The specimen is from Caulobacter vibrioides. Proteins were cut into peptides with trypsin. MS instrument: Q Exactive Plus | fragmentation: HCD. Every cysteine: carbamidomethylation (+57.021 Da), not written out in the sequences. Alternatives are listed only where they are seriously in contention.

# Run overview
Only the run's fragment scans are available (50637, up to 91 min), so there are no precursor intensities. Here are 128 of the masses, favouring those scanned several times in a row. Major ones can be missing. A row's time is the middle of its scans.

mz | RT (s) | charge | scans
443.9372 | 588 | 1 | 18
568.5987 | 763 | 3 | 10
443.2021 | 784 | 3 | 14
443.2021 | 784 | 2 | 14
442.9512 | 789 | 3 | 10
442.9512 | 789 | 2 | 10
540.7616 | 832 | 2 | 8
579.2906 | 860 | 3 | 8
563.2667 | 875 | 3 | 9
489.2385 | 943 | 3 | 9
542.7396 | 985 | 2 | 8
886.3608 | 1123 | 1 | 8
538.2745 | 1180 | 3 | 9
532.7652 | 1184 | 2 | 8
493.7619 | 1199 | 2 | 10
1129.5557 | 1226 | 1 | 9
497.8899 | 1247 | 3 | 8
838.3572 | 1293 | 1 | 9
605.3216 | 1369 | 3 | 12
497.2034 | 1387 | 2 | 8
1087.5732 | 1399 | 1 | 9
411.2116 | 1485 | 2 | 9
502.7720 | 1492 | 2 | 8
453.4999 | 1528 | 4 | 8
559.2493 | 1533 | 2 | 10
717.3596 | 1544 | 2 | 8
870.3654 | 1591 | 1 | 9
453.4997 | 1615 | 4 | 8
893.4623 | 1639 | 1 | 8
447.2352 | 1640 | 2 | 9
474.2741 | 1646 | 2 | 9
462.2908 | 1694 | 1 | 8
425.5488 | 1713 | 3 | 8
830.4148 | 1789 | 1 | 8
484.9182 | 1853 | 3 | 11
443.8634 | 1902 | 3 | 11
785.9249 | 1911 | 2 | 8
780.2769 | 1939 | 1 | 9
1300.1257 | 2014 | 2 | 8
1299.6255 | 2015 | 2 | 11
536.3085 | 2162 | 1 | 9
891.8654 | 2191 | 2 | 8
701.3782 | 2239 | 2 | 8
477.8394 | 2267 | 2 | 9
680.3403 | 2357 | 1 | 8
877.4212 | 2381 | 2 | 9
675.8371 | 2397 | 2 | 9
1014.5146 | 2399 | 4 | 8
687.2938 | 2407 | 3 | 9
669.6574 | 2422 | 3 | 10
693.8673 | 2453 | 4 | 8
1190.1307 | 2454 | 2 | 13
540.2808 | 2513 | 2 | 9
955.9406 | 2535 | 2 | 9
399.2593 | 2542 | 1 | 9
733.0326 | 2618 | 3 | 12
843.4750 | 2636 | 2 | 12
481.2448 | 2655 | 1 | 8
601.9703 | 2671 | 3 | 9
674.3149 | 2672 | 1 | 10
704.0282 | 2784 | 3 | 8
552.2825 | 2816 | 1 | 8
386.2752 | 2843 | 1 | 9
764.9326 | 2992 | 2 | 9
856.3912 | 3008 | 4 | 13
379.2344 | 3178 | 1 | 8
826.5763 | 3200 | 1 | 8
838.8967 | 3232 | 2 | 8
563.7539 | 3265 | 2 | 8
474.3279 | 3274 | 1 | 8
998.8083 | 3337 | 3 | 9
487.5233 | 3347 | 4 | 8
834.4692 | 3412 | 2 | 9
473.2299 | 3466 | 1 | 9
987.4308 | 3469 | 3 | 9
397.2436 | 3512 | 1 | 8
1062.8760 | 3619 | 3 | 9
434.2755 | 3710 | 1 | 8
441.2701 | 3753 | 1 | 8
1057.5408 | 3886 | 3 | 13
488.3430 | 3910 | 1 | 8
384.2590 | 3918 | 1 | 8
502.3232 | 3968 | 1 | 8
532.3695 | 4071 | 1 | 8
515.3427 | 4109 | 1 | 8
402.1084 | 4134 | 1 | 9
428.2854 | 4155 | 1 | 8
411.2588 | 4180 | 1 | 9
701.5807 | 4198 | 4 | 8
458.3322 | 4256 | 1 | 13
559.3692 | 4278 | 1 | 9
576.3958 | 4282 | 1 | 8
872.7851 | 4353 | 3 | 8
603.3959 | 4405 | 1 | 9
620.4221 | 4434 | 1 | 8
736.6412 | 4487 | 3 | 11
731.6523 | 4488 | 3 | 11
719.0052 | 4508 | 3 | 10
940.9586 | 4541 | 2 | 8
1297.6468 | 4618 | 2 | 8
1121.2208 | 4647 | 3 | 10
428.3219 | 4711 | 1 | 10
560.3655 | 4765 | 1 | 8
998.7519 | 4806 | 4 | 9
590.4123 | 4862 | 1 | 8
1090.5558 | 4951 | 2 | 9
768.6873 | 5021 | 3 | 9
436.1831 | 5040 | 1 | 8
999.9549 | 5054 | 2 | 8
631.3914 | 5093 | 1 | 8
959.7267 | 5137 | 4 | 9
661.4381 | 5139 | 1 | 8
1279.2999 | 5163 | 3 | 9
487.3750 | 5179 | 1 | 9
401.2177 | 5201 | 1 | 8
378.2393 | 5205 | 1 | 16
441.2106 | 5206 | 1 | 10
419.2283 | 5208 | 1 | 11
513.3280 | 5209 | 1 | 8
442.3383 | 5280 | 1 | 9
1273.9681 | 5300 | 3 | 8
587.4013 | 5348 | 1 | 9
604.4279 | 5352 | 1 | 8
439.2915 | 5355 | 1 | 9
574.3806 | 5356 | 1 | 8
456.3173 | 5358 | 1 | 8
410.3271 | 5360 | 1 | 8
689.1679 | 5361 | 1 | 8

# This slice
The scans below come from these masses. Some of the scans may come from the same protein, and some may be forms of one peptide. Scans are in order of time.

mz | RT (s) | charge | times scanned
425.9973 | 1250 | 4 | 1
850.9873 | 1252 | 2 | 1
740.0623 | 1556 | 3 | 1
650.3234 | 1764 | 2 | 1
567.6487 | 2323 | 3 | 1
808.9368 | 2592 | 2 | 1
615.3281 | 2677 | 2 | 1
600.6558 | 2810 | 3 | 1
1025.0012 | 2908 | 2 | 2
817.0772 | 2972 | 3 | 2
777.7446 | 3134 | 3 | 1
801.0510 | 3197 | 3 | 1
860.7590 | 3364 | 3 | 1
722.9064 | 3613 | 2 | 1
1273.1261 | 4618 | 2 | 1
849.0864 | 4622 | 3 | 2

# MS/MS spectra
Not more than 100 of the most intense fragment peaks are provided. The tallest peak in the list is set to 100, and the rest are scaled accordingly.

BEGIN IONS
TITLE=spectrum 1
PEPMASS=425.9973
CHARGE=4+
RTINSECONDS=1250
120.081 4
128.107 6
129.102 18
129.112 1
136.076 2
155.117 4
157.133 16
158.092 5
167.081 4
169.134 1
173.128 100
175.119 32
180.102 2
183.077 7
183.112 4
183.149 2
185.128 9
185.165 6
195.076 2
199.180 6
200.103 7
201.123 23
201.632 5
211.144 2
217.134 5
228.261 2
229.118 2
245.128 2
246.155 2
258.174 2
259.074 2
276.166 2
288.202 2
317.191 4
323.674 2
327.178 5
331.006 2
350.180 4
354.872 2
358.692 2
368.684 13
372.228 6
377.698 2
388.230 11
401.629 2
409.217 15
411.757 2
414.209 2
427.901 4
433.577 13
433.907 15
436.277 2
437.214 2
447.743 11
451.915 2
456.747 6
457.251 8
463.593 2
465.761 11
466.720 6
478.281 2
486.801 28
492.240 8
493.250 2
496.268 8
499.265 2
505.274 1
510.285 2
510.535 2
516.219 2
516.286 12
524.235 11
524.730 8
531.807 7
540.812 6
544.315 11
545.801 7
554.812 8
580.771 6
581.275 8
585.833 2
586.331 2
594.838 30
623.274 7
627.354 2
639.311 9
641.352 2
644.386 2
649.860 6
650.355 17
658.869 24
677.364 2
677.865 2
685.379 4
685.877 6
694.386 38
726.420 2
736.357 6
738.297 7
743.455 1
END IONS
Sequences that fit: {"TVIAQTDTKVEALRR": "confident"}
Protein: PspA/IM30 family regulatory protein (CCNA_02447, A0A0H3CC43)
Explained peaks:
imm(R)	129.112
int. IA-CO	157.133
y1-NH3	158.092
a2	173.128
y1	175.119
b2-H2O	183.112
int. IA	185.128
int. AQ	200.103
b2	201.123
int. VE	229.118
y4^2	258.174
y6^2	372.228
y7^2	436.277
y8^2	486.801
y9^2	544.315
y10-H2O^2	585.833
y10-NH3^2	586.331
y10^2	594.838
y5-NH3	627.354
y5	644.386
y11-H2O^2	649.860
y11-NH3^2	650.355
y11^2	658.869
b13-NH3^2	677.364
b13-NH3^2 iso1	677.865
y12-H2O^2	685.379
b13^2	685.877
y12^2	694.386
y6-NH3	726.420
y6	743.455

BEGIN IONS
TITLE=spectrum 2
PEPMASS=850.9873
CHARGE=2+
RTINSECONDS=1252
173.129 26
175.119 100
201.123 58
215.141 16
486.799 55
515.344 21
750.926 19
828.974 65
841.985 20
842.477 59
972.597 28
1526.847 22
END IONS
The same neutral mass as scan 1, in a different charge state and at about the same time. The peaks in common include scan 1's b2, y1 and y8^2.
Sequences that fit: {"TVIAQTDTKVEALRR": "fairly confident"}
Protein: PspA/IM30 family regulatory protein (CCNA_02447, A0A0H3CC43)
Explained peaks:
a2	173.129
y1	175.119
b2	201.123
y8^2	486.799
y4	515.344
y13^2	750.926
parent-H2O^2	841.985
parent-NH3^2	842.477
y8	972.597
b14	1526.847

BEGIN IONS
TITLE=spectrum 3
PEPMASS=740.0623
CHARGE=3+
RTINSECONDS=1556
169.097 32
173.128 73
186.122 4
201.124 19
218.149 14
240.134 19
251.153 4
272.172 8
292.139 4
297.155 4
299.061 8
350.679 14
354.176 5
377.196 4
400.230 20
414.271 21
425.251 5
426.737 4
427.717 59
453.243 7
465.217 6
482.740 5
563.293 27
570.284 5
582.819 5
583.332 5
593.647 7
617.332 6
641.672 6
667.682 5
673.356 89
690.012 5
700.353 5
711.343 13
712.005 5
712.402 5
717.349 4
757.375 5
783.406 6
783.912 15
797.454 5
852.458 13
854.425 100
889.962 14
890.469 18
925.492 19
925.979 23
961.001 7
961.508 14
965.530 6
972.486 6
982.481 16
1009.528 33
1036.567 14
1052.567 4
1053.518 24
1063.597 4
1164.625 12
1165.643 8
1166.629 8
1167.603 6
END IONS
Sequences that fit: {"TVPAAGGVGKDVIAQPGHYGAPR": "confident"}
Protein: TolB protein (CCNA_00115, A0A0H3C2S9)
Explained peaks:
int. PA	169.097
a2	173.128
int. GK	186.122
b2	201.124
int. PAA	240.134
y2	272.172
int. PGH	292.139
int. AQP	297.155
y6^2	350.679
int. AQPG	354.176
y4	400.230
y8^2	427.717
int. PAAGGV	453.243
y5	563.293
b13^2	583.332
y21^3	673.356
y6	700.353
y7	757.375
y15^2	783.406
y17-H2O^2	852.458
y8	854.425
y18^2	889.962
y18^2 iso1	890.469
y19^2	925.492
y20^2	961.001
y20^2 iso1	961.508
y9	982.481
y21^2	1009.528
b12	1052.567
y10	1053.518
b13	1165.643

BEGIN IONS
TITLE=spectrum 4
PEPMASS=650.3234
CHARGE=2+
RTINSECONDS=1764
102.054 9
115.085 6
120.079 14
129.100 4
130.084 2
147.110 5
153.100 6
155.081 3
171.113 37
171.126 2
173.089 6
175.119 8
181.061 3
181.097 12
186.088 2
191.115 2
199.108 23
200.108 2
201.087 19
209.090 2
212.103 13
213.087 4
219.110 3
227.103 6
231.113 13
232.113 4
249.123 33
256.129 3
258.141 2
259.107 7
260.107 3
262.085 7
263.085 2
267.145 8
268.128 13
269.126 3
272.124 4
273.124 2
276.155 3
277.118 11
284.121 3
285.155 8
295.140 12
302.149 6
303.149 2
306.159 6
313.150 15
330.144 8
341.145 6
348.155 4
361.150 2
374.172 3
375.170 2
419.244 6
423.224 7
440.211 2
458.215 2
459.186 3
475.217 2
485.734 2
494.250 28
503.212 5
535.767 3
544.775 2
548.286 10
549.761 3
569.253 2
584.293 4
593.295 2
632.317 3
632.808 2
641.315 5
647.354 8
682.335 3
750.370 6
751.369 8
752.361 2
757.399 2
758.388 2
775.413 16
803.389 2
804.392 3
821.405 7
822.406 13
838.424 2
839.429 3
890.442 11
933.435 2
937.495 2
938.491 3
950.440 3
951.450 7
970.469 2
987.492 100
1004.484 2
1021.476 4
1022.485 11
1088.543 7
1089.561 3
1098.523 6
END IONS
Sequences that fit: {"GGPTPDQVEIMR": "confident"}
Protein: Phosphatase (CCNA_00973, A0A0H3C6T6)
Explained peaks:
imm(E)	102.054
y1	175.119
b3	212.103
int. GPT	256.129
a4	285.155
b4-H2O	295.140
y2	306.159
b4	313.150
int. PDQ	341.145
int. EIM	374.172
y3	419.244
int. PDQV	440.211
y8-NH3^2	485.734
y8^2	494.250
y9-H2O^2	535.767
y9^2	544.775
y4	548.286
int. PDQVE	569.253
y10-H2O^2	584.293
y10^2	593.295
parent-H2O^2	641.315
y5	647.354
int. PDQVEI	682.335
b8	752.361
y6-H2O	757.399
y6-NH3	758.388
y6	775.413
y7	890.442
y8-NH3	970.469
y8	987.492
y9	1088.543
Probably co-isolated: EFAEATPEFEK, charge 2, m/z 649.30; its peaks: y2 276.155, b2 277.118, b3 348.155, y3 423.224, y6 750.370, y7 821.405, y8 950.440, y9 1021.476

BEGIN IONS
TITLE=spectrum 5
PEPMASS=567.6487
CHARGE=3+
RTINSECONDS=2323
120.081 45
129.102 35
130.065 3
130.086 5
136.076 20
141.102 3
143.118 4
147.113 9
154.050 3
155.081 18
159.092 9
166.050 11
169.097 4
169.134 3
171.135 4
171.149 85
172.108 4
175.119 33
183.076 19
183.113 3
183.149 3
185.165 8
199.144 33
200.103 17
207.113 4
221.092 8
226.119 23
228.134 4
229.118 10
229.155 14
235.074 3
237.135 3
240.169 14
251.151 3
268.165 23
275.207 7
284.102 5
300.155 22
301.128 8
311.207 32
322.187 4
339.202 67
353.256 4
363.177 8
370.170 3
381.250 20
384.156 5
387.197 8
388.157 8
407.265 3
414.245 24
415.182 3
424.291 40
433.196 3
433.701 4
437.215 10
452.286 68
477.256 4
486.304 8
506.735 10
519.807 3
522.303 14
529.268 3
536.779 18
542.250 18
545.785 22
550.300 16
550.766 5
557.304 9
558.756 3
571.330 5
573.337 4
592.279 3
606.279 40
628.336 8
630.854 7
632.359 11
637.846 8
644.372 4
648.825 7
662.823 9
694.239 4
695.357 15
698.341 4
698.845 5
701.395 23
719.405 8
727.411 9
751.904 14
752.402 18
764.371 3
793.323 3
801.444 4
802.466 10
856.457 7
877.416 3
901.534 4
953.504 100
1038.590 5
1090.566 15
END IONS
Sequences that fit: {"VVIDAIHPEVAVAPDR": "confident"}
Protein: TolB protein (CCNA_00115, A0A0H3C2S9)
Explained peaks:
a2	171.149
y1	175.119
b2	199.144
int. VAP	268.165
int. IDA	300.155
int. AIH	322.187
int. AVAP	339.202
y3-NH3	370.170
y3	387.197
b8-H2O^2	414.245
int. DAIH	437.215
y9^2	477.256
y10-H2O^2	536.779
y10^2	545.785
y5	557.304
y6	628.336
y12^2	637.846
y13^2	695.357
y7	727.411
y14^2	751.904
y14^2 iso1	752.402
y15^2	801.444
y8	856.457
y9	953.504
y10	1090.566

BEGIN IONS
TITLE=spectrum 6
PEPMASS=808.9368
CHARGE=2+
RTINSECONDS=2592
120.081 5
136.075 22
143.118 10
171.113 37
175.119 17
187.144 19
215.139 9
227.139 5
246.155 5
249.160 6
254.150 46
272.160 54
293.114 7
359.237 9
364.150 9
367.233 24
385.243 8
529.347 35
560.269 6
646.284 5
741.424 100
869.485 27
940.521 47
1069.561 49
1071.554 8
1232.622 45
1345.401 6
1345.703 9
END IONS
Sequences that fit: {"AVTLYEAQPDAVLAR": "confident"}
Protein: tRNA 5-methylaminomethyl-2-thiouridine biosynthesis bifunctional protein MnmC (mnmC, Q9AA58)
Explained peaks:
imm(Y)	136.075
a2	143.118
b2	171.113
y1	175.119
int. TL-CO	187.144
int. TL	215.139
y2	246.155
b3-H2O	254.150
b3	272.160
int. YE	293.114
y3	359.237
int. YEA	364.150
b4-H2O	367.233
b4	385.243
y5	529.347
y7	741.424
y8	869.485
y9	940.521
y10	1069.561
y11	1232.622
y12	1345.703

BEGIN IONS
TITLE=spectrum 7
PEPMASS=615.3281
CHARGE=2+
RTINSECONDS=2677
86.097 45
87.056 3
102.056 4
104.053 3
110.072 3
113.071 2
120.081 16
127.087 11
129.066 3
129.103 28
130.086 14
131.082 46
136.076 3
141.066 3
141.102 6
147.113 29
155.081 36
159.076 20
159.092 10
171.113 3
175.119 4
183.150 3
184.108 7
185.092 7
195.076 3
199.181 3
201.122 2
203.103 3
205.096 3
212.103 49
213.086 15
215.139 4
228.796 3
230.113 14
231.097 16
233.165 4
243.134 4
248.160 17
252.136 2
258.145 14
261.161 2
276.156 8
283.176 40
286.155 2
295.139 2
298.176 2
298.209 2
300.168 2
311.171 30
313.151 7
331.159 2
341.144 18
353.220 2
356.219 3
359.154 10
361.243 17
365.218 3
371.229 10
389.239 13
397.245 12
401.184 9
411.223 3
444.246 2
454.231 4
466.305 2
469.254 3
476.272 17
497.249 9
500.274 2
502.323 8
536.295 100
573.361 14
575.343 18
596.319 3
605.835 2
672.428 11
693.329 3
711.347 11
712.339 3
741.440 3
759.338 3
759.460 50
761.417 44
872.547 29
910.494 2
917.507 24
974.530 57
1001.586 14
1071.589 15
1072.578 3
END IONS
Sequences that fit: {"SAPGGVWVDLTK": "confident"}
Protein: M10 peptidase-related protein (CCNA_02693, A0A0H3CBA4)
Explained peaks:
imm(L/I)	86.097
int. PG-CO	127.087
y1-H2O	129.103
y1-NH3	130.086
a2	131.082
b2-H2O	141.066
y1	147.113
int. PG	155.081
b2	159.076
imm(W)	159.092
int. PGG	212.103
int. LT	215.139
y2	248.160
int. VW	286.155
b4-H2O	295.139
int. PGGV	311.171
b4	313.151
y3	361.243
int. WVD	401.184
y4	476.272
int. PGGVW	497.249
y10^2	536.295
y5	575.343
int. PGGVWV	596.319
y6	761.417
y8	917.507
y9	974.530
y10	1071.589

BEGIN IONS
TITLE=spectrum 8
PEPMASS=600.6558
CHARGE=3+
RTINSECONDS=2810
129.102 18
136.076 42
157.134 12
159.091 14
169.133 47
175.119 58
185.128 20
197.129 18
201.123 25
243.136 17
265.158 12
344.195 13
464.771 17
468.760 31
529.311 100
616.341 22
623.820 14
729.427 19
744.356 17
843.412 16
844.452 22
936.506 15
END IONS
Sequences that fit: {"SNKDIADVLDLSPGTVR": "fairly confident"}
Protein: Two-component response regulator (CCNA_01208, A0A0H3C6S3)
Explained peaks:
int. IA-CO	157.134
y1	175.119
int. IA	185.128
int. LS	201.123
y5^2	265.158
y5	529.311
y6	616.341
y7	729.427
b7	744.356
b8	843.412
y8	844.452

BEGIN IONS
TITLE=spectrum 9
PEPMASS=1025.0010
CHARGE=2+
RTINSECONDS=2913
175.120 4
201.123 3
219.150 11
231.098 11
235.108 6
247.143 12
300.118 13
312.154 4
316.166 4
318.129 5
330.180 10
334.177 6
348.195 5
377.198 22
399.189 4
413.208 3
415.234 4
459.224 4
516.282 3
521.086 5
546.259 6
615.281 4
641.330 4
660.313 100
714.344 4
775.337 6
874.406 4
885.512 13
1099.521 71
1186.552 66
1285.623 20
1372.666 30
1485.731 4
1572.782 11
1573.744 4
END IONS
Sequences that fit: {"FVTESLSVSPQVDPADMAR": "confident"}
Protein: Phosphatase (CCNA_00973, A0A0H3C6T6)
Explained peaks:
y1	175.120
int. VT	201.123
a2	219.150
int. TE	231.098
b2	247.143
int. TES-H2O	300.118
int. VDP	312.154
int. TES	318.129
b3-H2O	330.180
b3	348.195
y3	377.198
b4-H2O	459.224
b5-H2O	546.259
y6	660.313
y7	775.337
y8	874.406
y10	1099.521
y11	1186.552
y12	1285.623
y13	1372.666
y14	1485.731
y15	1572.782

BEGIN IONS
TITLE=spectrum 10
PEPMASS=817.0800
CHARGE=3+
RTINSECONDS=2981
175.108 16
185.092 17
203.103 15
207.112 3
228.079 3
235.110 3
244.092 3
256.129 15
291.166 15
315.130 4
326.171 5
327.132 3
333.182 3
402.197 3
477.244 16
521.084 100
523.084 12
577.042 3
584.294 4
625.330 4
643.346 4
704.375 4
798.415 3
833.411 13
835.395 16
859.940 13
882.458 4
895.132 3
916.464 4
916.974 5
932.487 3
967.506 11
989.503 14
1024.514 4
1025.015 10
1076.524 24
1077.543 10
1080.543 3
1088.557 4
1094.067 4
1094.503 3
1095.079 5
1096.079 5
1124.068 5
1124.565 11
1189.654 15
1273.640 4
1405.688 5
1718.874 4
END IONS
Sequences that fit: {"TTAQDTIGAGKDTLSGVENLWGSK": "confident"}
Protein: M10 peptidase-related protein (CCNA_02693, A0A0H3CBA4)
Explained peaks:
a2	175.108
b2-H2O	185.092
b2	203.103
int. QD	244.092
b3-H2O	256.129
y3	291.166
int. AQD	315.130
b4	402.197
y4	477.244
y6	704.375
y7	833.411
y17^2	859.940
y18^2	916.464
y18^2 iso1	916.974
y8	932.487
y9	989.503
y20^2	1024.514
y10	1076.524
y21^2	1088.557
y22^2	1124.068
y22^2 iso1	1124.565
y12-NH3	1273.640
y13	1405.688
y17	1718.874

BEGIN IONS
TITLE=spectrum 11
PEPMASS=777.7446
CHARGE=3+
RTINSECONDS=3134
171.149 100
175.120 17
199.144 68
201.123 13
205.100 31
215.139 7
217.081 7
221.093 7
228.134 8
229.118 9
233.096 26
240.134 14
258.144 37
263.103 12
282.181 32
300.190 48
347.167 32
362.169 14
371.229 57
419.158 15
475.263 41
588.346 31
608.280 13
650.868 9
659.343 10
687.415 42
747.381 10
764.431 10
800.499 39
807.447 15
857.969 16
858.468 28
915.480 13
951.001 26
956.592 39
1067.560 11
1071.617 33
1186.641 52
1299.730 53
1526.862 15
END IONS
Sequences that fit: {"VVTMADTSGGIIDDGVIVIKGDR": "confident"}
Protein: TolB protein (CCNA_00115, A0A0H3C2S9)
Explained peaks:
a2	171.149
y1	175.120
b2	199.144
int. VT	201.123
int. TM-CO	205.100
int. DT	217.081
int. GGI	228.134
int. ID	229.118
int. TM	233.096
b3-H2O	282.181
b3	300.190
y3	347.167
int. TMAD	419.158
y4	475.263
y5	588.346
y6	687.415
y7	800.499
y16^2	807.447
y17^2	857.969
y17^2 iso1	858.468
y18^2	915.480
y19^2	951.001
y9	956.592
y10	1071.617
y11	1186.641
y12	1299.730
y15	1526.862

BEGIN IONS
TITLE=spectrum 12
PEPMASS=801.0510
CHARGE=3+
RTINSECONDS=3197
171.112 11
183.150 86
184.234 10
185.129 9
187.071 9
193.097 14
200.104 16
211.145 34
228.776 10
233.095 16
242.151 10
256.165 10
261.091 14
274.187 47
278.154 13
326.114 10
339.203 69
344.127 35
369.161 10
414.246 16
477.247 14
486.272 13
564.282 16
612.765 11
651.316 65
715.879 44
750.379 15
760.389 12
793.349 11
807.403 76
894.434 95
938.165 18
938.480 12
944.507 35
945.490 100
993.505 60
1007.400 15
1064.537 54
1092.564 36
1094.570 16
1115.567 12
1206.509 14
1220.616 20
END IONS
Sequences that fit: {"EMTASTFGEAQALAVSGVSSGAAMK": "fairly confident"}
Protein: M10 peptidase-related protein (CCNA_02693, A0A0H3CBA4)
Explained peaks:
int. AV	171.112
int. AL	185.129
int. GE	187.071
int. AQ	200.104
a2	233.095
int. ALA	256.165
b2	261.091
y2	278.154
b3-H2O	344.127
y5	477.247
y6	564.282
y7	651.316
y16-NH3^2	715.879
y8	750.379
y9	807.403
y10	894.434
y11	993.505
y12	1064.537
b12-H2O	1206.509

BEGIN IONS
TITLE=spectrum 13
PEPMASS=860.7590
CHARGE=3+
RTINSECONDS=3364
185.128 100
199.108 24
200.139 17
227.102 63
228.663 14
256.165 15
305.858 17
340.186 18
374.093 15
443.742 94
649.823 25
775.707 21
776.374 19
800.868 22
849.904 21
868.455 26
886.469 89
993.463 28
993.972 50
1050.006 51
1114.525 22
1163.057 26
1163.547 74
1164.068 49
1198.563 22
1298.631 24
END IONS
Sequences that fit: {"AIAPELSEAVWDAEPDPLTDRER": "fairly confident"}
Protein: Two-component response regulator (CCNA_01208, A0A0H3C6S3)
Explained peaks:
b2	185.128
int. PE-CO	199.108
int. PE	227.102
b3	256.165
int. PEL	340.186
y7^2	443.742
y11^2	649.823
y20^3	775.707
y14^2	849.904
y7-H2O	868.455
y7	886.469
y17^2	993.463
y17^2 iso1	993.972
y18^2	1050.006
y19^2	1114.525
y20^2	1163.057
y21^2	1198.563
y11	1298.631

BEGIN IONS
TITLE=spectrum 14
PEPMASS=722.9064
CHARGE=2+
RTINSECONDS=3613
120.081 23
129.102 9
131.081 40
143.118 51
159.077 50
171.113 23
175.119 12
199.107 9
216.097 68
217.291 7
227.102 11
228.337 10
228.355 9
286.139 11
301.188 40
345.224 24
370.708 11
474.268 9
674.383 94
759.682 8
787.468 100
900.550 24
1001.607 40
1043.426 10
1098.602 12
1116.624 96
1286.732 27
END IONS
Sequences that fit: {"SAGIDTLISIEGLR": "confident"}
Protein: M10 peptidase-related protein (CCNA_02693, A0A0H3CBA4)
Explained peaks:
a2	131.081
int. GI-CO	143.118
b2	159.077
int. GI	171.113
y1	175.119
b3	216.097
int. GID	286.139
y3	345.224
y4	474.268
y6	674.383
y7	787.468
y8	900.550
y9	1001.607
y10-H2O	1098.602
y10	1116.624
y12	1286.732

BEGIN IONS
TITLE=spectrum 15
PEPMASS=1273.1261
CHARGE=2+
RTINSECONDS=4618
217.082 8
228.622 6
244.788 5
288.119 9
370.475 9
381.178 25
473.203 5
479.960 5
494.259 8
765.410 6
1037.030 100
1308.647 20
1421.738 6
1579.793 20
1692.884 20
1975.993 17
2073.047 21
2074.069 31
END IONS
Sequences that fit: {"TDAANPPADISALSFEEALSQLER": "fairly confident"}
Protein: Exodeoxyribonuclease 7 small subunit (xseB, B8GXC6)
Explained peaks:
b2	217.082
b3	288.119
int. PPAD	381.178
b5	473.203
int. PPADI	494.259
y19^2	1037.030
y11	1308.647
y12	1421.738
y14	1579.793
y15	1692.884
y18	1975.993
y19	2073.047

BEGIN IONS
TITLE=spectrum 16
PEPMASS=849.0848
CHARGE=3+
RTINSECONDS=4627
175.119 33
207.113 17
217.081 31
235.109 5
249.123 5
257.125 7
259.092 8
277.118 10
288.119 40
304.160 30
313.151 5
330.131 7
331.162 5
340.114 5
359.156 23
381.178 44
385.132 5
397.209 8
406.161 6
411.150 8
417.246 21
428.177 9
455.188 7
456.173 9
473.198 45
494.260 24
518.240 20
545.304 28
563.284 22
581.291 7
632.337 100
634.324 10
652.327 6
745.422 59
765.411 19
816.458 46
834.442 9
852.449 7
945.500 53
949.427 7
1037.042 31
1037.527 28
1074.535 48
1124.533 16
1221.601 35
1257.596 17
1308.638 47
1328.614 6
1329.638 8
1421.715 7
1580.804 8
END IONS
Same neutral mass as scan 15, in a different charge state and at about the same time. Shared peaks include that scan's b2, b3, b5, y11, y12 and y19^2.
Sequences that fit: {"TDAANPPADISALSFEEALSQLER": "confident"}
Protein: Exodeoxyribonuclease 7 small subunit (xseB, B8GXC6)
Explained peaks:
y1	175.119
int. SF-CO	207.113
b2	217.081
int. SF	235.109
int. FE-CO	249.123
int. AAN	257.125
int. EE	259.092
int. FE	277.118
b3	288.119
y2	304.160
int. EEA	330.131
a4	331.162
b4	359.156
int. PPAD	381.178
int. PADI	397.209
int. FEE	406.161
y3	417.246
b5-H2O	455.188
b5-NH3	456.173
b5	473.198
int. PPADI	494.260
y4	545.304
int. PPADIS	581.291
y5	632.337
y6	745.422
y7	816.458
y8	945.500
b10-NH3	949.427
y19^2	1037.042
y9	1074.535
b12	1124.533
y10	1221.601
y11	1308.638
y12	1421.715

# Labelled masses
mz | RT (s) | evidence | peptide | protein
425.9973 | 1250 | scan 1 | TVIAQTDTKVEALRR | PspA/IM30 family regulatory protein (A0A0H3CC43)
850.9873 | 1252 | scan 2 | TVIAQTDTKVEALRR | PspA/IM30 family regulatory protein (A0A0H3CC43)
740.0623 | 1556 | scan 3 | TVPAAGGVGKDVIAQPGHYGAPR | TolB protein (A0A0H3C2S9)
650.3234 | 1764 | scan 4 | GGPTPDQVEIMR | Phosphatase (A0A0H3C6T6)
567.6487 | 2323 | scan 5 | VVIDAIHPEVAVAPDR | TolB protein (A0A0H3C2S9)
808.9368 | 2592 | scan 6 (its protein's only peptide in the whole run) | AVTLYEAQPDAVLAR | mnmC (rests on one peptide)
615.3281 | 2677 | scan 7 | SAPGGVWVDLTK | M10 peptidase-related protein (A0A0H3CBA4)
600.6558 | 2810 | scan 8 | SNKDIADVLDLSPGTVR | Two-component response regulator (A0A0H3C6S3)
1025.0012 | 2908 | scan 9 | FVTESLSVSPQVDPADMAR | Phosphatase (A0A0H3C6T6)
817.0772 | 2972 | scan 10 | TTAQDTIGAGKDTLSGVENLWGSK | M10 peptidase-related protein (A0A0H3CBA4)
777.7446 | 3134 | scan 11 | VVTMADTSGGIIDDGVIVIKGDR | TolB protein (A0A0H3C2S9)
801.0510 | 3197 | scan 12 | EMTASTFGEAQALAVSGVSSGAAMK | M10 peptidase-related protein (A0A0H3CBA4)
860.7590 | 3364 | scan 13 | AIAPELSEAVWDAEPDPLTDRER | Two-component response regulator (A0A0H3C6S3)
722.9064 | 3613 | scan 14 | SAGIDTLISIEGLR | M10 peptidase-related protein (A0A0H3CBA4)
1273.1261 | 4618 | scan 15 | TDAANPPADISALSFEEALSQLER | xseB
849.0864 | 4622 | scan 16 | TDAANPPADISALSFEEALSQLER | xseB

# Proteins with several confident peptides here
- Scans 3, 5 and 11: 3 peptides of TolB protein (CCNA_00115, A0A0H3C2S9). These scans cover residues 361-376, 451-473 and 687-709 of its 1109 residues.
- Scans 4 and 9: 2 peptides of Phosphatase (CCNA_00973, A0A0H3C6T6). These scans cover residues 6-24 and 69-80 of its 135 residues.
- Scans 7, 10, 12 and 14: 4 peptides of M10 peptidase-related protein (CCNA_02693, A0A0H3CBA4). These scans cover residues 198-221, 462-473, 482-495 and 581-605 of its 650 residues.
- Scans 8 and 13: 2 peptides of Two-component response regulator (CCNA_01208, A0A0H3C6S3). These scans cover residues 124-146 and 157-173 of its 201 residues.